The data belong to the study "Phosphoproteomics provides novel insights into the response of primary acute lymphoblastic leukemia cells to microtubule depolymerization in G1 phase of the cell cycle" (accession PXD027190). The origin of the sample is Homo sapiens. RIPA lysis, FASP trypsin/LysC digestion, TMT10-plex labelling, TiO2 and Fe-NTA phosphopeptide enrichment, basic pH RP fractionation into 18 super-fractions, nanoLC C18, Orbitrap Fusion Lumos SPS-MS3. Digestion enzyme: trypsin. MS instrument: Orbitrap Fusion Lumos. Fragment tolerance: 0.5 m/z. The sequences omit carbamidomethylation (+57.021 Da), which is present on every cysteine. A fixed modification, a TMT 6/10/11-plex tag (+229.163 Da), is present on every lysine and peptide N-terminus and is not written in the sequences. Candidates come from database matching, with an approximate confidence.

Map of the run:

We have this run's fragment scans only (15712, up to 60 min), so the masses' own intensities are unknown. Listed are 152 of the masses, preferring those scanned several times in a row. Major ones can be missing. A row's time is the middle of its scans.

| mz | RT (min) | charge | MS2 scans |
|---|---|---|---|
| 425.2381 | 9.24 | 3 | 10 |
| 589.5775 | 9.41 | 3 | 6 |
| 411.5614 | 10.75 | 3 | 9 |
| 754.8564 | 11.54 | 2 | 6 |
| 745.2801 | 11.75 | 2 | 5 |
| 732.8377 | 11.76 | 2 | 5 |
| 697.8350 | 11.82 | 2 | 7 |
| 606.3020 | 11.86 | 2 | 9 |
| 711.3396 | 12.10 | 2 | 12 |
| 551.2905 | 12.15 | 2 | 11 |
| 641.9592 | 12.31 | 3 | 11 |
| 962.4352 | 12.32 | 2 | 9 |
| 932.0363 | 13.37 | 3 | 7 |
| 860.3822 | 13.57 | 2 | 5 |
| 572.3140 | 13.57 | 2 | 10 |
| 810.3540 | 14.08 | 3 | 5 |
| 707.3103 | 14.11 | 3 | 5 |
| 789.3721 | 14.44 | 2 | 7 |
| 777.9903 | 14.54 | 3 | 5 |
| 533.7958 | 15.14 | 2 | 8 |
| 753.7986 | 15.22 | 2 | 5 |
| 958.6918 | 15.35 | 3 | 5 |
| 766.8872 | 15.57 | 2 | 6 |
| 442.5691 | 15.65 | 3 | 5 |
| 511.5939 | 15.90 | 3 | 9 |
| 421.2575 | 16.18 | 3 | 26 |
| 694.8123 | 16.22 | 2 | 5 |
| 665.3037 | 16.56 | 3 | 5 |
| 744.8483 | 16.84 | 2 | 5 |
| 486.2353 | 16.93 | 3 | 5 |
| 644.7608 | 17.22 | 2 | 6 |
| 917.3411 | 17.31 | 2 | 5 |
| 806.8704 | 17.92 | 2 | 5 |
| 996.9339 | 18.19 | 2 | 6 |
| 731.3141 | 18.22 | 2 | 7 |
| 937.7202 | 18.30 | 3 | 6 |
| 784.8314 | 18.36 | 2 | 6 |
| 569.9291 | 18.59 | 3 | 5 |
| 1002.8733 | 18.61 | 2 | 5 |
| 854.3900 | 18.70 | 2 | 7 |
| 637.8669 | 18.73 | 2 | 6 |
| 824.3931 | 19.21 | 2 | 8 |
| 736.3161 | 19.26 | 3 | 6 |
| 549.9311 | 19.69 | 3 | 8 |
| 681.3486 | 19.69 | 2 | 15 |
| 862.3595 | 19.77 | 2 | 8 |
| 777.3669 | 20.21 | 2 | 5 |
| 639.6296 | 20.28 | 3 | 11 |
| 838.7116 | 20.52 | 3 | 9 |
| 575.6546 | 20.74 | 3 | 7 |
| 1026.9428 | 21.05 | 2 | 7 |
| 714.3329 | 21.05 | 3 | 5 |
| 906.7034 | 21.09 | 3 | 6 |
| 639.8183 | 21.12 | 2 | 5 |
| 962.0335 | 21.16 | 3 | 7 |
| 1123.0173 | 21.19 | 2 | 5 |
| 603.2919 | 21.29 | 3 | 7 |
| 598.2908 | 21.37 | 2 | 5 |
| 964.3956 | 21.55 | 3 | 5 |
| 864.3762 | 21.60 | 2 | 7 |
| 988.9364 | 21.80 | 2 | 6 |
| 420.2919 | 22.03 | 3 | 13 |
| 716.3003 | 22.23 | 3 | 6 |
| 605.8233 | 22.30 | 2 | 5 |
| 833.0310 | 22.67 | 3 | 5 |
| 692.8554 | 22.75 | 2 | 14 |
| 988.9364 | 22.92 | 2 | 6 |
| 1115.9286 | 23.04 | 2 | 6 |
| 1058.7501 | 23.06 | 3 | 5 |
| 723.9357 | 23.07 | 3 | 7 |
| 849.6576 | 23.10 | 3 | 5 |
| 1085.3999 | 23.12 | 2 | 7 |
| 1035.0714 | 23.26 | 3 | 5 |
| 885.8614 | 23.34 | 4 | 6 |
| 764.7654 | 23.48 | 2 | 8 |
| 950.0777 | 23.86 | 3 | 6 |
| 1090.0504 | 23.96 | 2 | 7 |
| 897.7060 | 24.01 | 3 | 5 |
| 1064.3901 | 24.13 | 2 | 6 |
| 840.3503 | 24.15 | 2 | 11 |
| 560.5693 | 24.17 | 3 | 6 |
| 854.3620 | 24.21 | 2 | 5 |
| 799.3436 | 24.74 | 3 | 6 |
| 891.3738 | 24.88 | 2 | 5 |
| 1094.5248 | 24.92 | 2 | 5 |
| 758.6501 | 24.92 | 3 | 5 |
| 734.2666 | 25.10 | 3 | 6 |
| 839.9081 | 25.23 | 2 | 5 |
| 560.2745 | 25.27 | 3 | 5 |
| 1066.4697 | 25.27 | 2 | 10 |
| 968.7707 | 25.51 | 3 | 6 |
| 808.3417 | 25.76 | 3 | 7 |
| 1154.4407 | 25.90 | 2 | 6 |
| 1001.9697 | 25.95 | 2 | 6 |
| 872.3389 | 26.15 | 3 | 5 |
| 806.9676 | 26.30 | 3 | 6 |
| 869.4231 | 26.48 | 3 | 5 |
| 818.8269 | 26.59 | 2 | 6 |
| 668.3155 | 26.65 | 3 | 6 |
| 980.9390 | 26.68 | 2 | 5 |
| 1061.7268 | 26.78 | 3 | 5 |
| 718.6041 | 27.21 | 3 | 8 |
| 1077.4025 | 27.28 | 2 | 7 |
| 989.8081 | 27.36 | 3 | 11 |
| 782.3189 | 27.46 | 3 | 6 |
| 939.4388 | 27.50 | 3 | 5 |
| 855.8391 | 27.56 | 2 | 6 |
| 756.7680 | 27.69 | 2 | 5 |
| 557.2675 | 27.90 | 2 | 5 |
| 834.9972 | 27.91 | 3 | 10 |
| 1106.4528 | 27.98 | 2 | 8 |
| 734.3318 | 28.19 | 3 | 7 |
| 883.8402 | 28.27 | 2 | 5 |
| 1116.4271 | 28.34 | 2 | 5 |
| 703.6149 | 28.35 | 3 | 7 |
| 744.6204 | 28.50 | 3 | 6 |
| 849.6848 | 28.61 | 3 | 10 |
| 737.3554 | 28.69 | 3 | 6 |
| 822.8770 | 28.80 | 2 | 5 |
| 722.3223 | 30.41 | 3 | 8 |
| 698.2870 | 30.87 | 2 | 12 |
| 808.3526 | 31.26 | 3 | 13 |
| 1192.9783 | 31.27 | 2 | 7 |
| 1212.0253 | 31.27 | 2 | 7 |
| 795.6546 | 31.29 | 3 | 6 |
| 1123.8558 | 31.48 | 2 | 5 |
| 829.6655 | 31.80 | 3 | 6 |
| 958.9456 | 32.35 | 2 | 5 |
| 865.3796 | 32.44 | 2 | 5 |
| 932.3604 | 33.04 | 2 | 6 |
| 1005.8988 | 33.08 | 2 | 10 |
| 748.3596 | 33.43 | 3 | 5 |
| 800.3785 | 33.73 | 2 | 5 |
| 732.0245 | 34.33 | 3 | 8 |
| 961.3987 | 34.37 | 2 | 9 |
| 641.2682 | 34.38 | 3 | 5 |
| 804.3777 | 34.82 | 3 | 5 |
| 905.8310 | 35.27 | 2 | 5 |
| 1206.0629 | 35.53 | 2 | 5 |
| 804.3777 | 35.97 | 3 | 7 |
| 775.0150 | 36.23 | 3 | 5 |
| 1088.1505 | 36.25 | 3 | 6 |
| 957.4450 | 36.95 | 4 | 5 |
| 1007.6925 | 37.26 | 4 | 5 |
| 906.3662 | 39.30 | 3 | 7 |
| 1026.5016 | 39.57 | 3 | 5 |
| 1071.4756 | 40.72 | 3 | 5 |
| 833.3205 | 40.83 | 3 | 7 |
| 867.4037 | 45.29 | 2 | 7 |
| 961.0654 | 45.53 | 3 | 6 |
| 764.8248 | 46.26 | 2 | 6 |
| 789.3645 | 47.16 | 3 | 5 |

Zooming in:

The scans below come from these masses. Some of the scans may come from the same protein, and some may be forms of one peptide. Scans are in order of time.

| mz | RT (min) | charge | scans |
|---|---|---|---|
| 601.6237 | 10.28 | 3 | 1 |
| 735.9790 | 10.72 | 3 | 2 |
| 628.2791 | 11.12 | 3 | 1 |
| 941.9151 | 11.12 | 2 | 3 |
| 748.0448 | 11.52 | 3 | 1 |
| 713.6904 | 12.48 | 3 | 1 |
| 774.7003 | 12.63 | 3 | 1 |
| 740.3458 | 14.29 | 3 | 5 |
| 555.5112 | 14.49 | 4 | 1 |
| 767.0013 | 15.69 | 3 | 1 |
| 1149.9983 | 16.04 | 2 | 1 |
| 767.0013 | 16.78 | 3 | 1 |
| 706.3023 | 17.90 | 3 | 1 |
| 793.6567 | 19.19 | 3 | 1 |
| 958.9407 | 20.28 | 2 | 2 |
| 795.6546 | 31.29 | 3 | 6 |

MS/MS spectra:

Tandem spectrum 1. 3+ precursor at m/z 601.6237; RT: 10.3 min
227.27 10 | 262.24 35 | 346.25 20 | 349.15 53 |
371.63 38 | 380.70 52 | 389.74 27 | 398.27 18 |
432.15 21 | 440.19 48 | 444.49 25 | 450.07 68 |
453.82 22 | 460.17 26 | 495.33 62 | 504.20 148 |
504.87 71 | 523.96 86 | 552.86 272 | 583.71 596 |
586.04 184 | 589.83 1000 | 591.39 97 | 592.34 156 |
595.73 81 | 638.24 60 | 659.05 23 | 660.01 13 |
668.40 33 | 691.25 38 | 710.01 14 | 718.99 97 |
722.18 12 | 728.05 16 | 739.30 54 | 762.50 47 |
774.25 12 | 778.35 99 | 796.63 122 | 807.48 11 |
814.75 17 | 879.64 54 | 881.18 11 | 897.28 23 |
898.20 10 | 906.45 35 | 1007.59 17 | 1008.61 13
Candidates:
  TGSESSQTGTSTTSSR 99%
Protein: Eukaryotic translation initiation factor 4B (EIF4B, P23588)
Peak assignments: {"262.24": "y(2)", "349.15": "y(3)", "450.07": "y(4)", "638.24": "y(6)", "739.30": "y(7)", "897.28": "y(9)", "691.25": "b(5)", "778.35": "b(6)", "906.45": "b(7)", "583.71": "b(10) 2+", "432.15": "y(4)-H2O", "440.19": "y(9)-H2O 2+", "591.39": "y(12)-H2O 2+", "495.33": "b(8)-H2O 2+", "523.96": "b(9)-H2O 2+", "668.40": "b(12)-H2O 2+", "718.99": "b(13)-H2O 2+", "762.50": "b(14)-H2O 2+", "504.20": "b(8) 2+ or y(10)-H2O 2+", "595.73": "precursor-H2O 3+", "898.20": "y(9) 13C"}

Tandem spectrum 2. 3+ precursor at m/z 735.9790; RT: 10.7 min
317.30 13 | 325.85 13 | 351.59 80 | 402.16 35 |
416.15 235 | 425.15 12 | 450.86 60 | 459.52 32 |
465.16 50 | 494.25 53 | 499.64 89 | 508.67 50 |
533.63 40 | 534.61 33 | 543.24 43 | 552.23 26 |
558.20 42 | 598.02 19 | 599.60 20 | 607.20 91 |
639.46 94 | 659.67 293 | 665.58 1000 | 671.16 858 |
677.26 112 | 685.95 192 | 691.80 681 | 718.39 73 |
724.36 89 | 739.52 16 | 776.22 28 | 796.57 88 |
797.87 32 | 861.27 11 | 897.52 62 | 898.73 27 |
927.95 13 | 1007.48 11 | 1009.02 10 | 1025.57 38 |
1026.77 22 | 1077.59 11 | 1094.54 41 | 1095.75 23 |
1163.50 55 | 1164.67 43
Candidates:
  SRTGSES[+79.9663]S[+79.9663]QTGTSTTSSR 30%
  SRTGS[+79.9663]ESS[+79.9663]QTGTSTTSSR 10%
  SRTGS[+79.9663]ES[+79.9663]SQTGTSTTSSR 5%
These differ only in where the modification sits.
Protein: Eukaryotic translation initiation factor 4B (EIF4B, P23588), if the peptide is right
Peak assignments for the first candidate: {"796.57": "y(8)", "897.52": "y(9)", "1025.57": "y(10)", "317.30": "b(1)", "718.39": "b(5)", "1094.54": "y(11)-H3PO4", "671.16": "y(12)-H2O 2+", "1163.50": "b(8)-H2O", "1164.67": "b(8)-H2O 13C"}

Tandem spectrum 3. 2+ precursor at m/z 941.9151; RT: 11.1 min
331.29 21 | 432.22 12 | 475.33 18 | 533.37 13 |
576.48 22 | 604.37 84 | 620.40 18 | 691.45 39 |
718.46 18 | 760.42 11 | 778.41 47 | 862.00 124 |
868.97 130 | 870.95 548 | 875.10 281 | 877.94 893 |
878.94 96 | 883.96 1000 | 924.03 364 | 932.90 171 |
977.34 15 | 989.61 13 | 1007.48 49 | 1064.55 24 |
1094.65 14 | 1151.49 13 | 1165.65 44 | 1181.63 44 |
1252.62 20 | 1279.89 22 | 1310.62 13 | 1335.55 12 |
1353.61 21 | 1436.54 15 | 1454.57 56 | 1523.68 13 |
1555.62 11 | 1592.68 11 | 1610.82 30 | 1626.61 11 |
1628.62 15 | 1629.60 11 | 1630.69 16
Candidates:
  TGSESSQTGTSTTS[+79.9663]SR 50%
  TGSESSQTGTSTTSS[+79.9663]R 30%
  TGSESSQTGTSTT[+79.9663]SSR 15%
These differ only in where the modification sits.
Protein: Eukaryotic translation initiation factor 4B (EIF4B, P23588)
Peak assignments for the first candidate: {"475.33": "b(3)", "604.37": "b(4)", "691.45": "b(5)", "1064.55": "b(9)", "1165.65": "b(10)", "1252.62": "b(11)", "1353.61": "b(12)", "432.22": "y(4)-H3PO4", "533.37": "y(5)-H3PO4", "620.40": "y(6)-H3PO4", "1094.65": "y(11)-H3PO4", "1181.63": "y(12)-H3PO4", "1310.62": "y(13)-H3PO4", "760.42": "b(6)-H2O", "1523.68": "b(14)-H3PO4", "1610.82": "b(15)-H3PO4", "576.48": "a(4)", "932.90": "precursor-H2O 2+"}

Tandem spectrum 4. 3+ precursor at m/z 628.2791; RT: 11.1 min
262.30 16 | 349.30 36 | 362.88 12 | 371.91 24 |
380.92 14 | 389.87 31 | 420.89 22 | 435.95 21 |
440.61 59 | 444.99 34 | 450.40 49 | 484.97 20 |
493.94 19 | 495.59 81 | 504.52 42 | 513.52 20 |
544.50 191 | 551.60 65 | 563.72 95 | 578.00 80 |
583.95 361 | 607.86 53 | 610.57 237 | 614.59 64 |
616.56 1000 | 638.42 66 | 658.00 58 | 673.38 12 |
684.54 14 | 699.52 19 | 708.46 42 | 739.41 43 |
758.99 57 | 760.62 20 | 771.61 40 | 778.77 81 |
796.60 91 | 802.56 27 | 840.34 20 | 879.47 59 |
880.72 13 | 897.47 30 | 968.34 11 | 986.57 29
Relative to scan 1, this peptide measures about 79.97 Da heavier. Recurring here: scan 1's y(3), y(4), y(6) and y(9). Moved by the same mass: that scan's b(5) to 771.61, b(7) to 986.57.
Candidates:
  TGS[+79.9663]ESSQTGTSTTSSR 55%
  TGSES[+79.9663]SQTGTSTTSSR 20%
  T[+79.9663]GSESSQTGTSTTSSR 15%
These differ only in where the modification sits.
Protein: Eukaryotic translation initiation factor 4B (EIF4B, P23588)
Peak assignments for the first candidate: {"349.30": "y(3)", "450.40": "y(4)", "551.60": "y(5)", "638.42": "y(6)", "796.60": "y(8)", "897.47": "y(9)", "513.52": "y(10) 2+", "771.61": "b(5)", "986.57": "b(7)", "544.50": "b(8) 2+", "673.38": "b(5)-H3PO4", "760.62": "b(6)-H3PO4", "495.59": "b(8)-H3PO4 2+", "563.72": "b(9)-H2O 2+", "614.59": "b(10)-H2O 2+", "658.00": "b(11)-H2O 2+", "708.46": "b(12)-H2O 2+", "758.99": "b(13)-H2O 2+", "802.56": "b(14)-H2O 2+"}

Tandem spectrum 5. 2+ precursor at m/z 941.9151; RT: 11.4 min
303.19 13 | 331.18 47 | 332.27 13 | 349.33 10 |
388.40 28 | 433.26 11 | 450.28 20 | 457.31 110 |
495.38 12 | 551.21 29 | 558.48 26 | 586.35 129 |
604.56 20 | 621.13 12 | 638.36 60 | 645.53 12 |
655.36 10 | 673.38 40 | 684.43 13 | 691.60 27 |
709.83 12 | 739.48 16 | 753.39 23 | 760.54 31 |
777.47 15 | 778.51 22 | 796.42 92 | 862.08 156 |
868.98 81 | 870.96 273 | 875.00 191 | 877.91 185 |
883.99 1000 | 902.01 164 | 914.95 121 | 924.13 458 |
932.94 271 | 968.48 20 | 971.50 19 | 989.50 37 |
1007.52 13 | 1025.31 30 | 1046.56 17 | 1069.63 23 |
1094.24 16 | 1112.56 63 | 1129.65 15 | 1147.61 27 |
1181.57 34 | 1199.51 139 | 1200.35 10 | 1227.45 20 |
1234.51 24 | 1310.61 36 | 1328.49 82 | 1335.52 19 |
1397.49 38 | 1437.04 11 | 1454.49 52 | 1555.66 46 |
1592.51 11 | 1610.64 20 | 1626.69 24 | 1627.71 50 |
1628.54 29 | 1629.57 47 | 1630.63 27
Candidates:
  TGS[+79.9663]ESSQTGTSTTSSR 98%
Protein: Eukaryotic translation initiation factor 4B (EIF4B, P23588)
Peak assignments: {"551.21": "y(5)", "638.36": "y(6)", "796.42": "y(8)", "1112.56": "y(11)", "1199.51": "y(12)", "1328.49": "y(13)", "388.40": "b(2)", "778.51": "y(8)-H2O", "1007.52": "y(10)-H2O", "1181.57": "y(12)-H2O", "1310.61": "y(13)-H2O", "1397.49": "y(14)-H3PO4", "1454.49": "y(15)-H3PO4", "457.31": "b(3)-H3PO4", "586.35": "b(4)-H3PO4", "673.38": "b(5)-H3PO4", "753.39": "b(5)-H2O", "760.54": "b(6)-H3PO4", "989.50": "b(8)-H3PO4", "1046.56": "b(9)-H3PO4", "1147.61": "b(10)-H3PO4", "1227.45": "b(10)-H2O", "1234.51": "b(11)-H3PO4", "1610.64": "b(15)-H3PO4", "303.19": "a(1)", "932.94": "precursor-H2O 2+", "1200.35": "y(12) 13C"}

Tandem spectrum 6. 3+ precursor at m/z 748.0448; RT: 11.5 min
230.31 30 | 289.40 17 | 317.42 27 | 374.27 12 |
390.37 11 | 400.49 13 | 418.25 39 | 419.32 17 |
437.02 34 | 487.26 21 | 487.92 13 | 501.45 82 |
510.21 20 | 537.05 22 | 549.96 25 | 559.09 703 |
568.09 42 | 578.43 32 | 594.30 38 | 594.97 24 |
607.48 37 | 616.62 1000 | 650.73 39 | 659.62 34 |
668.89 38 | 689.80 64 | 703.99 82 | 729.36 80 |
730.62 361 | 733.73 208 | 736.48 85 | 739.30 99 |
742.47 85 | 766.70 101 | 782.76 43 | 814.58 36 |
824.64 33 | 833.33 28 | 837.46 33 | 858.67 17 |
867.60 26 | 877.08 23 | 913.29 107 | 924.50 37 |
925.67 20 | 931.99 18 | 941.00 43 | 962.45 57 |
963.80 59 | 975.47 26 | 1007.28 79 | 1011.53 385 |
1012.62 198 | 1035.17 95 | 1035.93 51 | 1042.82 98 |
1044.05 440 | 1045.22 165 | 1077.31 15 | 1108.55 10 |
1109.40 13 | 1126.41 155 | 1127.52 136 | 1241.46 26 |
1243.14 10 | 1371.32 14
Candidates:
  STPKEDDSSASTSQSTR 99%
Protein: Eukaryotic translation initiation factor 4B (EIF4B, P23588)
Peak assignments: {"578.43": "y(5)", "766.70": "y(7)", "837.46": "y(8)", "924.50": "y(9)", "1011.53": "y(10)", "1126.41": "y(11)", "1241.46": "y(12)", "913.29": "y(15) 2+", "963.80": "y(16) 2+", "317.42": "b(1)", "418.25": "b(2)", "437.02": "b(4) 2+", "501.45": "b(5) 2+", "559.09": "b(6) 2+", "616.62": "b(7) 2+", "739.30": "b(10) 2+", "782.76": "b(11) 2+", "867.60": "b(13)-H2O 2+", "487.26": "a(3)", "742.47": "precursor-H2O 3+", "925.67": "y(9) 13C", "1012.62": "y(10) 13C", "1127.52": "y(11) 13C"}

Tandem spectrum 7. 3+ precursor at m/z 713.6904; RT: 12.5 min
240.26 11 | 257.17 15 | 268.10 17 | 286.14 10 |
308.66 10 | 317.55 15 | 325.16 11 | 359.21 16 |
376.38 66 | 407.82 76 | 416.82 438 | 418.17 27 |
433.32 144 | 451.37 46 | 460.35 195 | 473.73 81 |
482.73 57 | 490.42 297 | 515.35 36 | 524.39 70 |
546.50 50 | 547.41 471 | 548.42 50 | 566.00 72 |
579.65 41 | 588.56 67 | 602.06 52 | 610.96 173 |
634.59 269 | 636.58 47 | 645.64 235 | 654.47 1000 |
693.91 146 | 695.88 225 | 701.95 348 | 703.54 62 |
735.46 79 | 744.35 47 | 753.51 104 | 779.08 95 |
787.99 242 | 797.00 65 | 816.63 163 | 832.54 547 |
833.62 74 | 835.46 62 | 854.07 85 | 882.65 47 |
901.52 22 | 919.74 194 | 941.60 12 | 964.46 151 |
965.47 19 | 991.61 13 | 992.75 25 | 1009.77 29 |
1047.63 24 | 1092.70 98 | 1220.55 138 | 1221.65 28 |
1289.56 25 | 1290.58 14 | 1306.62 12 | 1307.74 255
Candidates:
  SQSSDTEQQSPTSGGGK 99%
Protein: Eukaryotic translation initiation factor 4B (EIF4B, P23588)
Peak assignments: {"376.38": "y(1)", "433.32": "y(2)", "490.42": "y(3)", "547.41": "y(4)", "634.59": "y(5)", "735.46": "y(6)", "832.54": "y(7)", "416.82": "y(7) 2+", "919.74": "y(8)", "460.35": "y(8) 2+", "1047.63": "y(9)", "524.39": "y(9) 2+", "588.56": "y(10) 2+", "703.54": "y(12) 2+", "835.46": "b(6)", "964.46": "b(7)", "1092.70": "b(8)", "1220.55": "b(9)", "610.96": "b(9) 2+", "1307.74": "b(10)", "654.47": "b(10) 2+", "753.51": "b(12) 2+", "797.00": "b(13) 2+", "854.07": "b(15) 2+", "882.65": "b(16) 2+", "901.52": "y(8)-H2O", "451.37": "y(8)-H2O 2+", "602.06": "b(9)-H2O 2+", "1289.56": "b(10)-H2O", "645.64": "b(10)-H2O 2+", "693.91": "b(11)-H2O 2+", "787.99": "b(13)-H2O 2+", "816.63": "b(14)-H2O 2+", "548.42": "y(4) 13C", "833.62": "y(7) 13C", "965.47": "b(7) 13C", "1221.65": "b(9) 13C"}

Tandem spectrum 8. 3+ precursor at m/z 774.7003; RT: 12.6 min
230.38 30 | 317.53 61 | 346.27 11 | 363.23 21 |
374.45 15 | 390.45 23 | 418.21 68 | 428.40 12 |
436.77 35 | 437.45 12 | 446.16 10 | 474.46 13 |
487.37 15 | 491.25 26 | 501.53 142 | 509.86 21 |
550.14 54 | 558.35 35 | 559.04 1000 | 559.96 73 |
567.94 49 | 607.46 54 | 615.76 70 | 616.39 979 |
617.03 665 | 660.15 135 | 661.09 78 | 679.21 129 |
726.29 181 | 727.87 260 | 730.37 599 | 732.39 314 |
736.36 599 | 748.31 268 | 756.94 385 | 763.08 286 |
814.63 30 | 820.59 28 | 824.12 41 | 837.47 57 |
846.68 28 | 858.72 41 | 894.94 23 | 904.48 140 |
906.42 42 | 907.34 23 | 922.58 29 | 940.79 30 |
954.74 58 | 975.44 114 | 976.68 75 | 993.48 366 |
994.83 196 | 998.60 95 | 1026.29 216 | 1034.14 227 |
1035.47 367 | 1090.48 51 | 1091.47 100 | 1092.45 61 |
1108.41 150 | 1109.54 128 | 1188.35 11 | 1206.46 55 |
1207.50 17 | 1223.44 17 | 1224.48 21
Candidates:
  STPKEDDSSAS[+79.9663]TSQSTR 45%
  STPKEDDSS[+79.9663]ASTSQSTR 40%
These differ only in where the modification sits.
Protein: Eukaryotic translation initiation factor 4B (EIF4B, P23588)
Peak assignments for the first candidate: {"363.23": "y(3)", "491.25": "y(4)", "679.21": "y(6)", "1091.47": "y(10)", "1206.46": "y(11)", "904.48": "y(14) 2+", "418.21": "b(2)", "436.77": "b(4) 2+", "501.53": "b(5) 2+", "559.04": "b(6) 2+", "616.39": "b(7) 2+", "660.15": "b(8) 2+", "748.31": "y(7)-H3PO4", "906.42": "y(9)-H3PO4", "993.48": "y(10)-H3PO4", "1108.41": "y(11)-H3PO4", "1223.44": "y(12)-H3PO4", "954.74": "y(16)-H3PO4 2+", "824.12": "b(12)-H3PO4 2+", "975.44": "b(15)-H3PO4 2+", "730.37": "b(10)-H2O 2+ or b(10)-NH3 2+", "994.83": "y(16)-H2O 2+ or y(16)-NH3 2+", "907.34": "y(9)-H3PO4 13C", "1092.45": "y(10) 13C", "1109.54": "y(11)-H3PO4 13C", "1207.50": "y(11) 13C"}

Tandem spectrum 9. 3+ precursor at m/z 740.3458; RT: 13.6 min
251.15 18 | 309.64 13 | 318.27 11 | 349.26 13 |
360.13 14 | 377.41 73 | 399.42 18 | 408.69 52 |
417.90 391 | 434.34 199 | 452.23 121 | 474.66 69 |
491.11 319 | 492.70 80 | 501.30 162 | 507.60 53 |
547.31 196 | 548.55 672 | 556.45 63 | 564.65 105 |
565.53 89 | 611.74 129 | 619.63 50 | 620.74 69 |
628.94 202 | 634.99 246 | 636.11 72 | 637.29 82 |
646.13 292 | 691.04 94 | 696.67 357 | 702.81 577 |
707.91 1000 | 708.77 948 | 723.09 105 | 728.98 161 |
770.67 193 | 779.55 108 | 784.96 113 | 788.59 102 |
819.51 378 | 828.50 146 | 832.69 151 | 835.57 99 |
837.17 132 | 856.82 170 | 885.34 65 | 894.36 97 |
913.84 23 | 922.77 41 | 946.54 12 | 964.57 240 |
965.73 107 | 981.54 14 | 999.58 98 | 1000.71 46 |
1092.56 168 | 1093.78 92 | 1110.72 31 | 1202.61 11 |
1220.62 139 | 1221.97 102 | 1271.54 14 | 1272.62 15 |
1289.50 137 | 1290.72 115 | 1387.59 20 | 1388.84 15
Against scan 7, this peptide measures about 79.97 Da heavier. Shared peaks include scan 7's b(7), b(8), b(9), y(4) and y(7). Moved by the same mass, divided by the ion's charge: that scan's b(10) to 1387.59, b(13) 2+ to 837.17, b(15) 2+ to 894.36, b(16) 2+ to 922.77, y(8) to 999.58.
Candidates:
  SQSSDTEQQS[+79.9663]PTSGGGK 80%
  SQSSDTEQQSPTS[+79.9663]GGGK 10%
These differ only in where the modification sits.
Protein: Eukaryotic translation initiation factor 4B (EIF4B, P23588)
Peak assignments for the first candidate: {"547.31": "y(4)", "832.69": "y(7)", "999.58": "y(8)", "564.65": "y(9) 2+", "964.57": "b(7)", "1092.56": "b(8)", "1220.62": "b(9)", "1387.59": "b(10)", "837.17": "b(13) 2+", "894.36": "b(15) 2+", "922.77": "b(16) 2+", "1289.50": "b(10)-H3PO4", "835.57": "b(6) or y(14)-H2O 2+", "707.91": "precursor-H3PO4 3+", "965.73": "b(7) 13C", "1000.71": "y(8) 13C"}

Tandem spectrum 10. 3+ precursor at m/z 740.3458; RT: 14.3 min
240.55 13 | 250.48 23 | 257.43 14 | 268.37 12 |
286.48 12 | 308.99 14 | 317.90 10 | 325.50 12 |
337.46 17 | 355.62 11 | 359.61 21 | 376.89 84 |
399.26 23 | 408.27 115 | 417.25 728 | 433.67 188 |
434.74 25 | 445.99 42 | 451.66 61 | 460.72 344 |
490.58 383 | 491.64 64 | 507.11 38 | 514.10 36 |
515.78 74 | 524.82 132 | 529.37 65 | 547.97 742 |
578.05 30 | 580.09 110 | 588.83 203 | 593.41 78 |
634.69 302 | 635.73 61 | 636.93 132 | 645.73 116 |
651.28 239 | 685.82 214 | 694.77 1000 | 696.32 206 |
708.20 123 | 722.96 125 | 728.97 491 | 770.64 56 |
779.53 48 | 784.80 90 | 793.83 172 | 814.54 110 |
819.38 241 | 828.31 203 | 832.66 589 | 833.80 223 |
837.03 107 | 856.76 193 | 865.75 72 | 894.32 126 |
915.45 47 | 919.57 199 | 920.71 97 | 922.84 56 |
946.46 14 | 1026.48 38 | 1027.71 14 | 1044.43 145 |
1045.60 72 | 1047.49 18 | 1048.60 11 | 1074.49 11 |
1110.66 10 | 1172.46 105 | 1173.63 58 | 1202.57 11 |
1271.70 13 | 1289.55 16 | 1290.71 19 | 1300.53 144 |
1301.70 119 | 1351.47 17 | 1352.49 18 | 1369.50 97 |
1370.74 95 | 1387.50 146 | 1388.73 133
Candidates:
  SQS[+79.9663]SDTEQQSPTSGGGK 45%
  SQSS[+79.9663]DTEQQSPTSGGGK 30%
  S[+79.9663]QSSDTEQQSPTSGGGK 15%
  SQSSDT[+79.9663]EQQSPTSGGGK 5%
These differ only in where the modification sits.
Protein: Eukaryotic translation initiation factor 4B (EIF4B, P23588)
Peak assignments for the first candidate: {"490.58": "y(3)", "634.69": "y(5)", "832.66": "y(7)", "919.57": "y(8)", "460.72": "y(8) 2+", "915.45": "b(6)", "1044.43": "b(7)", "1172.46": "b(8)", "1300.53": "b(9)", "1387.50": "b(10)", "694.77": "b(10) 2+", "793.83": "b(12) 2+", "837.03": "b(13) 2+", "865.75": "b(14) 2+", "894.32": "b(15) 2+", "529.37": "y(4)-H2O", "1026.48": "b(7)-H2O", "578.05": "b(8)-H2O 2+", "1202.57": "b(9)-H3PO4", "645.73": "b(10)-H3PO4 2+", "856.76": "b(14)-H2O 2+", "417.25": "a(2)", "814.54": "b(5) or y(7)-H2O", "491.64": "y(3) 13C", "635.73": "y(5) 13C", "833.80": "y(7) 13C", "920.71": "y(8) 13C", "1045.60": "b(7) 13C", "1173.63": "b(8) 13C", "1301.70": "b(9) 13C"}

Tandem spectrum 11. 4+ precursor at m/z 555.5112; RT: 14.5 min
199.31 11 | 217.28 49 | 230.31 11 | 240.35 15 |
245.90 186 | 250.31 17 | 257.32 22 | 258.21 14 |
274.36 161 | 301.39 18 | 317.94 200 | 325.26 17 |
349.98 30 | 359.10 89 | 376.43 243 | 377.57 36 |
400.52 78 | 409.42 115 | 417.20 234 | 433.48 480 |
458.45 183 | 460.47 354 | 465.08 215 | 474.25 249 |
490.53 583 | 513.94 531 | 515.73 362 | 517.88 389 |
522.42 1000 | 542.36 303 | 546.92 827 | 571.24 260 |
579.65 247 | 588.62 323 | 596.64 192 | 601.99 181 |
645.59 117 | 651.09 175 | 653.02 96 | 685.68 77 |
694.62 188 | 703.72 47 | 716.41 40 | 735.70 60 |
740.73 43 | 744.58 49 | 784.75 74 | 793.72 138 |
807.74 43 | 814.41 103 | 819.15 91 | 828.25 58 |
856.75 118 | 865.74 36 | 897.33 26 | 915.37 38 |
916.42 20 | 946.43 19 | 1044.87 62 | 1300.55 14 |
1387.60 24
Candidates:
  S[+79.9663]QSSDTEQQSPTSGGGK 40%
  SQS[+79.9663]SDTEQQSPTSGGGK 40%
  SQSS[+79.9663]DTEQQSPTSGGGK 15%
These differ only in where the modification sits.
Protein: Eukaryotic translation initiation factor 4B (EIF4B, P23588)
Peak assignments for the first candidate: {"376.43": "y(1)", "433.48": "y(2)", "217.28": "y(2) 2+", "490.53": "y(3)", "245.90": "y(3) 2+", "274.36": "y(4) 2+", "317.94": "y(5) 2+", "735.70": "y(6)", "417.20": "y(7) 2+", "460.47": "y(8) 2+", "588.62": "y(10) 2+", "653.02": "y(11) 2+", "703.72": "y(12) 2+", "814.41": "b(5)", "915.37": "b(6)", "458.45": "b(6) 2+", "1300.55": "b(9)", "651.09": "b(9) 2+", "1387.60": "b(10)", "793.72": "b(12) 2+", "865.74": "b(14) 2+", "579.65": "y(10)-H2O 2+", "716.41": "b(5)-H3PO4", "409.42": "b(6)-H3PO4 2+", "601.99": "b(9)-H3PO4 2+", "645.59": "b(10)-H3PO4 2+", "685.68": "b(10)-H2O 2+", "744.58": "b(12)-H3PO4 2+", "828.25": "b(13)-H2O 2+", "856.75": "b(14)-H2O 2+", "694.62": "b(10) 2+ or y(12)-H2O 2+", "377.57": "y(1) 13C", "916.42": "b(6) 13C"}

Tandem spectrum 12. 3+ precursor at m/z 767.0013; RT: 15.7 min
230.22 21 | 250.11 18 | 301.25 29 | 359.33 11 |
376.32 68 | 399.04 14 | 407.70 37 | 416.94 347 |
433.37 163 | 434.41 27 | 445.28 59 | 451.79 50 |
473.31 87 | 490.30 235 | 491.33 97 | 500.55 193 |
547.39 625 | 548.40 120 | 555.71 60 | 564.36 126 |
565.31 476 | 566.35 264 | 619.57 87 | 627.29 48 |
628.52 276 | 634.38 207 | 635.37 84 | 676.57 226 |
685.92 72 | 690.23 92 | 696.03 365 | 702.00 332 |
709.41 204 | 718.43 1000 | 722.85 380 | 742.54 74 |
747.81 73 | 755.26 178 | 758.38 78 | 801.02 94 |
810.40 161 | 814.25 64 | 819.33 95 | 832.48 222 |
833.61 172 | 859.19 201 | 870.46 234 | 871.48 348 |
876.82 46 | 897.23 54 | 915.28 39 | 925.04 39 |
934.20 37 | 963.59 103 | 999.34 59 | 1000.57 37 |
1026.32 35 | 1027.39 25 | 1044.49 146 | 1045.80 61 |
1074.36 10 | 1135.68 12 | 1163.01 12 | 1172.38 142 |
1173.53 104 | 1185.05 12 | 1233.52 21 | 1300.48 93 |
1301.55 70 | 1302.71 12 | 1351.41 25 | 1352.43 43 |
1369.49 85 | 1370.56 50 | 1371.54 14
Relative to scan 7, the neutral mass is about 159.93 Da heavier. Recurring here: scan 7's y(1), y(2), y(3), y(4), y(5), y(7) and y(7) 2+. Shifted by that mass, divided by the ion's charge: that scan's b(13) 2+ to 876.82.
Candidates:
  SQS[+79.9663]SDTEQQS[+79.9663]PTSGGGK 55%
  SQSS[+79.9663]DTEQQS[+79.9663]PTSGGGK 35%
  S[+79.9663]QSSDTEQQS[+79.9663]PTSGGGK 5%
These differ only in where the modification sits.
Protein: Eukaryotic translation initiation factor 4B (EIF4B, P23588)
Peak assignments for the first candidate: {"376.32": "y(1)", "433.37": "y(2)", "490.30": "y(3)", "547.39": "y(4)", "634.38": "y(5)", "832.48": "y(7)", "416.94": "y(7) 2+", "999.34": "y(8)", "500.55": "y(8) 2+", "564.36": "y(9) 2+", "628.52": "y(10) 2+", "801.02": "y(13) 2+", "445.28": "b(2)", "814.25": "b(5)", "915.28": "b(6)", "1044.49": "b(7)", "1172.38": "b(8)", "1300.48": "b(9)", "876.82": "b(13) 2+", "473.31": "y(3)-NH3", "718.43": "y(6)-NH3", "1026.32": "b(7)-H2O", "1369.49": "b(10)-H3PO4", "925.04": "b(15)-H2O 2+", "434.41": "y(2) 13C", "491.33": "y(3) 13C", "548.40": "y(4) 13C", "635.37": "y(5) 13C", "1173.53": "b(8) 13C", "1301.55": "b(9) 13C", "1370.56": "b(10)-H3PO4 13C"}

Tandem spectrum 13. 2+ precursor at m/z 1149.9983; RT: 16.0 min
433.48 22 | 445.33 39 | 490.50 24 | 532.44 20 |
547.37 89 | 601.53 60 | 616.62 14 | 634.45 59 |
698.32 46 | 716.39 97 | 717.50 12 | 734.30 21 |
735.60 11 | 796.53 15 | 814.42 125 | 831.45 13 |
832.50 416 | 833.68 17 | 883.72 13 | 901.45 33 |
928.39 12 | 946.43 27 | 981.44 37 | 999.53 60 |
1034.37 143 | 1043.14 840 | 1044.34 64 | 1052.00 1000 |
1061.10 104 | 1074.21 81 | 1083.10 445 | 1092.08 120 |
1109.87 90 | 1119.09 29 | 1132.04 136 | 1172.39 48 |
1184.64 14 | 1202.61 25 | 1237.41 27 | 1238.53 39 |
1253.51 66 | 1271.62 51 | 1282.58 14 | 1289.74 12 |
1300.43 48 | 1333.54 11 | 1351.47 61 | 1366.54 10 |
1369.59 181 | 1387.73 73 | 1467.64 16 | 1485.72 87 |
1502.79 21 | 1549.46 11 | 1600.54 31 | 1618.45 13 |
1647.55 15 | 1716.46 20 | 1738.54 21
Against scan 7, this peptide measures about 159.93 Da heavier. Shared peaks include scan 7's y(2), y(3), y(4), y(5) and y(7).
Candidates:
  SQSS[+79.9663]DTEQQS[+79.9663]PTSGGGK 60%
  SQS[+79.9663]SDTEQQS[+79.9663]PTSGGGK 35%
These differ only in where the modification sits.
Protein: Eukaryotic translation initiation factor 4B (EIF4B, P23588)
Peak assignments for the first candidate: {"433.48": "y(2)", "490.50": "y(3)", "547.37": "y(4)", "634.45": "y(5)", "832.50": "y(7)", "999.53": "y(8)", "1485.72": "y(12)", "445.33": "b(2)", "532.44": "b(3)", "814.42": "b(5)", "1172.39": "b(8)", "1300.43": "b(9)", "901.45": "y(8)-H3PO4", "981.44": "y(8)-H2O", "1238.53": "y(10)-NH3", "1387.73": "y(12)-H3PO4", "1502.79": "y(13)-H3PO4", "601.53": "b(4)-H3PO4", "716.39": "b(5)-H3PO4", "946.43": "b(7)-H3PO4", "1202.61": "b(9)-H3PO4", "1282.58": "b(9)-H2O", "1369.59": "b(10)-H3PO4", "833.68": "y(7) 13C"}

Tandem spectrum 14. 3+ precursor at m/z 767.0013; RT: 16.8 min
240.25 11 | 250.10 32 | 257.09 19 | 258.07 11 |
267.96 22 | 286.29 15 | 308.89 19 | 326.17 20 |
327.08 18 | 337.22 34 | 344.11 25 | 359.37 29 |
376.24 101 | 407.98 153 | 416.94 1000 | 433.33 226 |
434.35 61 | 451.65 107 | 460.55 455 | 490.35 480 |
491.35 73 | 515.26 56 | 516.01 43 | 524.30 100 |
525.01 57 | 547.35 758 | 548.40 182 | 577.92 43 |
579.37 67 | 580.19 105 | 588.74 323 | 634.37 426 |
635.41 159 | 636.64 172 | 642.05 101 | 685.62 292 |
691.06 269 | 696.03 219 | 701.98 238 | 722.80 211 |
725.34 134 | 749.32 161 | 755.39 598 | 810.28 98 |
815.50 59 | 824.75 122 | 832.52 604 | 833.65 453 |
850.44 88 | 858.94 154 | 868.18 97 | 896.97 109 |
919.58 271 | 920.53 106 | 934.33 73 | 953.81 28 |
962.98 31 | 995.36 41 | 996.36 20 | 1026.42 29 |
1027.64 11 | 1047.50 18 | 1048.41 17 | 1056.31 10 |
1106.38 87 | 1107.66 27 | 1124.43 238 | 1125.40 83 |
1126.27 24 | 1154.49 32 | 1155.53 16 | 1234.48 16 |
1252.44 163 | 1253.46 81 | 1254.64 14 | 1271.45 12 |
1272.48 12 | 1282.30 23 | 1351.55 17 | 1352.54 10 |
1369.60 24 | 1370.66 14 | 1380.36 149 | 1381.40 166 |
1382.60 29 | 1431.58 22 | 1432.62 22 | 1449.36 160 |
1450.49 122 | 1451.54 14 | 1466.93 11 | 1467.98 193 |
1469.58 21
Candidates:
  S[+79.9663]QSS[+79.9663]DTEQQSPTSGGGK 40%
  SQS[+79.9663]S[+79.9663]DTEQQSPTSGGGK 25%
  S[+79.9663]QS[+79.9663]SDTEQQSPTSGGGK 25%
These differ only in where the modification sits.
Protein: Eukaryotic translation initiation factor 4B (EIF4B, P23588)
Peak assignments for the first candidate: {"376.24": "y(1)", "433.33": "y(2)", "490.35": "y(3)", "547.35": "y(4)", "634.37": "y(5)", "832.52": "y(7)", "416.94": "y(7) 2+", "919.58": "y(8)", "460.55": "y(8) 2+", "524.30": "y(9) 2+", "588.74": "y(10) 2+", "995.36": "b(6)", "1124.43": "b(7)", "1252.44": "b(8)", "691.06": "b(9) 2+", "815.50": "y(7)-NH3", "515.26": "y(9)-H2O 2+", "579.37": "y(10)-H2O 2+", "1026.42": "b(7)-H3PO4", "1106.38": "b(7)-H2O", "1154.49": "b(8)-H3PO4", "577.92": "b(8)-H3PO4 2+", "642.05": "b(9)-H3PO4 2+", "1369.60": "b(10)-H3PO4", "685.62": "b(10)-H3PO4 2+", "725.34": "b(10)-H2O 2+", "434.35": "y(2) 13C", "491.35": "y(3) 13C", "548.40": "y(4) 13C", "635.41": "y(5) 13C", "920.53": "y(8) 13C", "996.36": "b(6) 13C", "1125.40": "b(7) 13C", "1155.53": "b(8)-H3PO4 13C", "1253.46": "b(8) 13C", "1370.66": "b(10)-H3PO4 13C"}

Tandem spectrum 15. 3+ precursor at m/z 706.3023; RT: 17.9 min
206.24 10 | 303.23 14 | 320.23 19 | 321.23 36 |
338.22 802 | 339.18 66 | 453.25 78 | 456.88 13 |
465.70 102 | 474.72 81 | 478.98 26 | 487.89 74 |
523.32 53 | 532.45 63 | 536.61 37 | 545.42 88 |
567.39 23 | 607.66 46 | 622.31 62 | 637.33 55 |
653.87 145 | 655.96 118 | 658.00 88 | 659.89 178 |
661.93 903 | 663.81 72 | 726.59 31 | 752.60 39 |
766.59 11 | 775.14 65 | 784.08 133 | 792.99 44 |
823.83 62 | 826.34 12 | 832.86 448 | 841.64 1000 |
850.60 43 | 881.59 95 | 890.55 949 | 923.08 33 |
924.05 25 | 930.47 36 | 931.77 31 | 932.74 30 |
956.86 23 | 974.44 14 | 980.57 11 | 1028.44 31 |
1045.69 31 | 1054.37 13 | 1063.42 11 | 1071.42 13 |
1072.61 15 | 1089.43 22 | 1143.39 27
Candidates:
  S[+79.9663]WSSRDDYSRDDYR 35%
  SWSS[+79.9663]RDDYSRDDYR 30%
  SWS[+79.9663]SRDDYSRDDYR 30%
These differ only in where the modification sits.
Protein: Eukaryotic translation initiation factor 4B (EIF4B, P23588)
Peak assignments for the first candidate: {"338.22": "y(2)", "453.25": "y(3)", "974.44": "y(7)", "487.89": "y(7) 2+", "1089.43": "y(8)", "545.42": "y(8) 2+", "1028.44": "b(6)", "1143.39": "b(7)", "653.87": "b(8) 2+", "832.86": "b(11) 2+", "890.55": "b(12) 2+", "321.23": "y(2)-NH3", "930.47": "b(6)-H3PO4", "465.70": "b(6)-H3PO4 2+", "523.32": "b(7)-H3PO4 2+", "726.59": "b(10)-H3PO4 2+", "784.08": "b(11)-H3PO4 2+", "823.83": "b(11)-H2O 2+", "841.64": "b(12)-H3PO4 2+", "881.59": "b(12)-H2O 2+", "923.08": "b(13)-H3PO4 2+"}

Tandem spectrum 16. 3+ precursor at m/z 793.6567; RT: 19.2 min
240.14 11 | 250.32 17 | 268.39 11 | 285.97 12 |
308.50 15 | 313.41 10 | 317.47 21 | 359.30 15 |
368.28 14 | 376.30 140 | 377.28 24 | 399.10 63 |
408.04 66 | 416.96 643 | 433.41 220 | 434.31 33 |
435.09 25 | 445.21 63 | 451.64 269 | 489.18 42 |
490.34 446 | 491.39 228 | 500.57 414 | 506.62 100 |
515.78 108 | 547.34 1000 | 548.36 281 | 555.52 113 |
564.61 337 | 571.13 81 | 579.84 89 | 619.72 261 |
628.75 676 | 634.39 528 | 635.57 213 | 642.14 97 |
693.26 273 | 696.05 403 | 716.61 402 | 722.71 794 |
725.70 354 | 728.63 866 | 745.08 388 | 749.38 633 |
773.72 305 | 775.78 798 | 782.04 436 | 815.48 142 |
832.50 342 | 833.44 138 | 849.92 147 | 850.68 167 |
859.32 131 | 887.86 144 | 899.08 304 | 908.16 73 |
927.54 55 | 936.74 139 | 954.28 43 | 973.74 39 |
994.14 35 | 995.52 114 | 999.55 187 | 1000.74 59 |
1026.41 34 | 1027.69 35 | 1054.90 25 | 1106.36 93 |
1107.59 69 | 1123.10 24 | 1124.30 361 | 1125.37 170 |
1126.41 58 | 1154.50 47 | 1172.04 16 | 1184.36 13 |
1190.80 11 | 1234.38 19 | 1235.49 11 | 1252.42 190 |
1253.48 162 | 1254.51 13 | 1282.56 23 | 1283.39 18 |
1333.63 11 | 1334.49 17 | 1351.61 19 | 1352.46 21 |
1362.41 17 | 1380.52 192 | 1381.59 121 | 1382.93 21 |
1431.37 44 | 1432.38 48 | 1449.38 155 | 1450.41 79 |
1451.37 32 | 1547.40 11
Compared with scan 7, the neutral mass is about 239.90 Da heavier. The peaks in common include that scan's y(1), y(2), y(3), y(4), y(5), y(7) and y(7) 2+. Moved by the same mass, divided by the ion's charge: scan 7's b(15) 2+ to 973.74.
Candidates:
  SQS[+79.9663]S[+79.9663]DTEQQS[+79.9663]PTSGGGK 70%
  SQS[+79.9663]SDT[+79.9663]EQQS[+79.9663]PTSGGGK 10%
  SQSS[+79.9663]DT[+79.9663]EQQS[+79.9663]PTSGGGK 10%
These differ only in where the modification sits.
Protein: Eukaryotic translation initiation factor 4B (EIF4B, P23588)
Peak assignments for the first candidate: {"376.30": "y(1)", "433.41": "y(2)", "490.34": "y(3)", "547.34": "y(4)", "634.39": "y(5)", "832.50": "y(7)", "416.96": "y(7) 2+", "999.55": "y(8)", "500.57": "y(8) 2+", "564.61": "y(9) 2+", "628.75": "y(10) 2+", "693.26": "y(11) 2+", "445.21": "b(2)", "1124.30": "b(7)", "1252.42": "b(8)", "1380.52": "b(9)", "973.74": "b(15) 2+", "815.48": "y(7)-NH3", "515.78": "y(9)-H3PO4 2+", "555.52": "y(9)-H2O 2+", "1026.41": "b(7)-H3PO4", "1106.36": "b(7)-H2O", "1154.50": "b(8)-H3PO4", "1282.56": "b(9)-H3PO4", "642.14": "b(9)-H3PO4 2+", "377.28": "y(1) 13C", "434.31": "y(2) 13C", "548.36": "y(4) 13C", "635.57": "y(5) 13C", "833.44": "y(7) 13C", "1000.74": "y(8) 13C", "1125.37": "b(7) 13C", "1253.48": "b(8) 13C", "1283.39": "b(9)-H3PO4 13C", "1381.59": "b(9) 13C"}

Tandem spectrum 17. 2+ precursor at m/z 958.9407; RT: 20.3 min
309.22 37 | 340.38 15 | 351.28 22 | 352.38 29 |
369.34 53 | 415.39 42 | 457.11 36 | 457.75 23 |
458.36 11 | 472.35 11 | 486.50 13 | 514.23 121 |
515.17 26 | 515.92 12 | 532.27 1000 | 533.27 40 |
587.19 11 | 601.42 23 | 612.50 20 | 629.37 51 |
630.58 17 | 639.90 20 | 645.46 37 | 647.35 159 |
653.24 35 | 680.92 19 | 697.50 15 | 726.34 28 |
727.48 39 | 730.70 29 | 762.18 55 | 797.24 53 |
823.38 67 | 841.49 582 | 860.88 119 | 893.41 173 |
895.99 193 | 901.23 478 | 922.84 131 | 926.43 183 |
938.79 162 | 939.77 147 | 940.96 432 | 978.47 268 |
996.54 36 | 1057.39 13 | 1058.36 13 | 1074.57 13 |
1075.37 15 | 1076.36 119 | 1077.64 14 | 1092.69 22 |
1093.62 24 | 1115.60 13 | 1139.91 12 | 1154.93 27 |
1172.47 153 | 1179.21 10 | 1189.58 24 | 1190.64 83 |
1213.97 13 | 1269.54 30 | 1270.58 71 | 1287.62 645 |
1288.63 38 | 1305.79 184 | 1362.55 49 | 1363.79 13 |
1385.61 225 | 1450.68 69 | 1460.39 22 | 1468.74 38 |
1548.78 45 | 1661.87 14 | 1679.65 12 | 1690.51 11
Candidates:
  ARPATDS[+79.9663]FDDYPPR 99%
Protein: Eukaryotic translation initiation factor 4B (EIF4B, P23588)
Peak assignments: {"369.34": "y(3)", "532.27": "y(4)", "647.35": "y(5)", "1076.36": "y(8)", "730.70": "y(12) 2+", "841.49": "b(6)", "1270.58": "b(9)", "1385.61": "b(10)", "1548.78": "b(11)", "351.28": "y(3)-H2O", "514.23": "y(4)-H2O", "629.37": "y(5)-H2O", "978.47": "y(8)-H3PO4", "1362.55": "y(12)-H3PO4", "1172.47": "b(9)-H3PO4", "1287.62": "b(10)-H3PO4", "1450.68": "b(11)-H3PO4", "533.27": "y(4) 13C", "1288.63": "b(10)-H3PO4 13C"}

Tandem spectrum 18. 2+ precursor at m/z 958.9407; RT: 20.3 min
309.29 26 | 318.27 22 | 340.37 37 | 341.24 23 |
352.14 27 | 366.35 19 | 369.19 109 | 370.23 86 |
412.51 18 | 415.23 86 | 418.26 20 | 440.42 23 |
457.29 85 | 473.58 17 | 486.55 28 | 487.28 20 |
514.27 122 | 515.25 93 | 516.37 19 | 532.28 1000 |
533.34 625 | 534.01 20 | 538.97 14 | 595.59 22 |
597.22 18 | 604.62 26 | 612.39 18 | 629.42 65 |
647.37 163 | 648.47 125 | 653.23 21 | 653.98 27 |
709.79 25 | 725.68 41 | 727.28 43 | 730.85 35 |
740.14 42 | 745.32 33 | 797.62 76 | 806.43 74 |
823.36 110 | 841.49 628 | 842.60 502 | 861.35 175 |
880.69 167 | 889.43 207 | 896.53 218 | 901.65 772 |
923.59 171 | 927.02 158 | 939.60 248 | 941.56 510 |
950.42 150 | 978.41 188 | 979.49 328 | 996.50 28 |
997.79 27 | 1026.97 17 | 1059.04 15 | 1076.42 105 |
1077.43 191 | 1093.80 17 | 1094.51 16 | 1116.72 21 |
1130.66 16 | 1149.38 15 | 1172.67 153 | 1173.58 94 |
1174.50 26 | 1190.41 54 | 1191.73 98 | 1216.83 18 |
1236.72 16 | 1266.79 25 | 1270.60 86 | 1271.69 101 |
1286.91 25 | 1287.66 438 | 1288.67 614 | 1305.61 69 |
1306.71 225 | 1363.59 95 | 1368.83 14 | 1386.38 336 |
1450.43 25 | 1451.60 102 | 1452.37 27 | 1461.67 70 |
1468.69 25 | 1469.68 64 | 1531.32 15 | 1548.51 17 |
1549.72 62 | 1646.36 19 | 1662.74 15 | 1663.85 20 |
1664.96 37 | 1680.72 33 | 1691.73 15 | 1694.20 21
Same precursor as scan 17 and at about the same time. The peaks in common include that scan's b(6), b(9), y(3), y(4), y(5), y(8) and y(12) 2+.
Candidates:
  ARPATDS[+79.9663]FDDYPPR 99%
Protein: Eukaryotic translation initiation factor 4B (EIF4B, P23588)
Peak assignments: {"369.19": "y(3)", "532.28": "y(4)", "647.37": "y(5)", "1076.42": "y(8)", "1191.73": "y(9)", "1363.59": "y(11)", "730.85": "y(12) 2+", "457.29": "b(2)", "841.49": "b(6)", "1270.60": "b(9)", "352.14": "y(3)-NH3", "514.27": "y(4)-H2O", "629.42": "y(5)-H2O", "745.32": "y(6)-NH3", "978.41": "y(8)-H3PO4", "440.42": "b(2)-NH3", "1172.67": "b(9)-H3PO4", "1287.66": "b(10)-H3PO4", "1173.58": "b(9)-H3PO4 13C"}

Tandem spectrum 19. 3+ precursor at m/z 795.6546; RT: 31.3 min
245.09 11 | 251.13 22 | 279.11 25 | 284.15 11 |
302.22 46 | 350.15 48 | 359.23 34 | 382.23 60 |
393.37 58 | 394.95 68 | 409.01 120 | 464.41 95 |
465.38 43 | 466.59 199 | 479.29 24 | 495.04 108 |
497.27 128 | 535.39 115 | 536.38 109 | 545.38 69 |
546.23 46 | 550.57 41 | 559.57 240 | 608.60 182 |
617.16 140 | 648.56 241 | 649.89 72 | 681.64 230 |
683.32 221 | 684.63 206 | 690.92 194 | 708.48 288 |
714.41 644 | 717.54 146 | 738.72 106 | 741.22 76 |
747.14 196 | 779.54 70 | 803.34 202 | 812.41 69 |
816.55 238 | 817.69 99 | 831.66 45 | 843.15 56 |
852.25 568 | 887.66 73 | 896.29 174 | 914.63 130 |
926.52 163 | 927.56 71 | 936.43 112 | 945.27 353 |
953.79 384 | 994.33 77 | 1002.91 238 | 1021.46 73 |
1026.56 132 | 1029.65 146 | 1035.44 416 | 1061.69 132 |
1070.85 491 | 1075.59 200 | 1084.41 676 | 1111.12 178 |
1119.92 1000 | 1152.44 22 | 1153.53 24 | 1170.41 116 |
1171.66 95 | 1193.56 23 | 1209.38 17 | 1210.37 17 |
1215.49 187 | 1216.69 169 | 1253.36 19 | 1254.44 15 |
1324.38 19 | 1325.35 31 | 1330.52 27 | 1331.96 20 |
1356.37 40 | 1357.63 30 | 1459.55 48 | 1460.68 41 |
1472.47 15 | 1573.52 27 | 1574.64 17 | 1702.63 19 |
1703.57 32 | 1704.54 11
Candidates:
  YAALS[+79.9663]VDGEDENEGEDYAE 99%
Protein: Eukaryotic translation initiation factor 4B (EIF4B, P23588)
Peak assignments: {"382.23": "y(3)", "497.27": "y(4)", "683.32": "y(6)", "812.41": "y(7)", "926.52": "y(8)", "1170.41": "y(10)", "1356.37": "y(12)", "393.37": "b(1)", "464.41": "b(2)", "535.39": "b(3)", "648.56": "b(4)", "914.63": "b(6)", "1029.65": "b(7)", "1215.49": "b(9)", "608.60": "b(9) 2+", "1330.52": "b(10)", "1459.55": "b(11)", "1573.52": "b(12)", "1702.63": "b(13)", "852.25": "b(13) 2+", "945.27": "b(15) 2+", "1084.41": "b(17) 2+", "1119.92": "b(18) 2+", "479.29": "y(4)-H2O", "1152.44": "y(10)-H2O", "1153.53": "y(10)-NH3", "717.54": "b(5)-H3PO4", "816.55": "b(6)-H3PO4", "495.04": "b(8)-H3PO4 2+", "559.57": "b(9)-H3PO4 2+", "617.16": "b(10)-H3PO4 2+", "681.64": "b(11)-H3PO4 2+", "738.72": "b(12)-H3PO4 2+", "803.34": "b(13)-H3PO4 2+", "843.15": "b(13)-H2O 2+", "831.66": "b(14)-H3PO4 2+", "896.29": "b(15)-H3PO4 2+", "953.79": "b(16)-H3PO4 2+", "1035.44": "b(17)-H3PO4 2+", "1070.85": "b(18)-H3PO4 2+", "817.69": "b(6)-H3PO4 13C", "927.56": "y(8) 13C", "1216.69": "b(9) 13C", "1460.68": "b(11) 13C", "1574.64": "b(12) 13C"}

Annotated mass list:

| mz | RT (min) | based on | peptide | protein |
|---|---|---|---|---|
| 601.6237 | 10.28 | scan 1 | TGSESSQTGTSTTSSR | EIF4B |
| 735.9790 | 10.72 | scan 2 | SRTGSES[+79.9663]S[+79.9663]QTGTSTTSSR (only a guess) | EIF4B, if the peptide is right |
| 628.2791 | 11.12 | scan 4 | TGS[+79.9663]ESSQTGTSTTSSR (site uncertain) | EIF4B |
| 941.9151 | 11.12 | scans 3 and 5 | TGS[+79.9663]ESSQTGTSTTSSR | EIF4B |
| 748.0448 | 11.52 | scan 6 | STPKEDDSSASTSQSTR | EIF4B |
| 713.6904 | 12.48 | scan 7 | SQSSDTEQQSPTSGGGK | EIF4B |
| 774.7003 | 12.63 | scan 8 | STPKEDDSSAS[+79.9663]TSQSTR (site uncertain) | EIF4B |
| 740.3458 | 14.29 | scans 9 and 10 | SQSSDTEQQS[+79.9663]PTSGGGK (site uncertain) | EIF4B |
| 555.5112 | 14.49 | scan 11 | S[+79.9663]QSSDTEQQSPTSGGGK (site uncertain) | EIF4B |
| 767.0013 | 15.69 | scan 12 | SQS[+79.9663]SDTEQQS[+79.9663]PTSGGGK (site uncertain) | EIF4B |
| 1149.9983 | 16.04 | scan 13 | SQSS[+79.9663]DTEQQS[+79.9663]PTSGGGK (site uncertain) | EIF4B |
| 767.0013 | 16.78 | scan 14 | S[+79.9663]QSS[+79.9663]DTEQQSPTSGGGK (site uncertain) | EIF4B |
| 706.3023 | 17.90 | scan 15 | S[+79.9663]WSSRDDYSRDDYR (site uncertain) | EIF4B |
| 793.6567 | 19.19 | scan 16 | SQS[+79.9663]S[+79.9663]DTEQQS[+79.9663]PTSGGGK (site uncertain) | EIF4B |
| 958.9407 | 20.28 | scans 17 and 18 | ARPATDS[+79.9663]FDDYPPR | EIF4B |
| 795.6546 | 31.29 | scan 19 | YAALS[+79.9663]VDGEDENEGEDYAE | EIF4B |

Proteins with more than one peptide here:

- Scans 1, 3, 4, 5, 6, 7, 8, 9, 10, 11, 12, 13, 14, 15, 16, 17, 18 and 19: 6 peptides of Eukaryotic translation initiation factor 4B (EIF4B, P23588). These scans cover residues 201-214, 309-322, 340-356, 420-435, 495-511 and 593-611 of its 611 residues. Scan 2 may belong here too.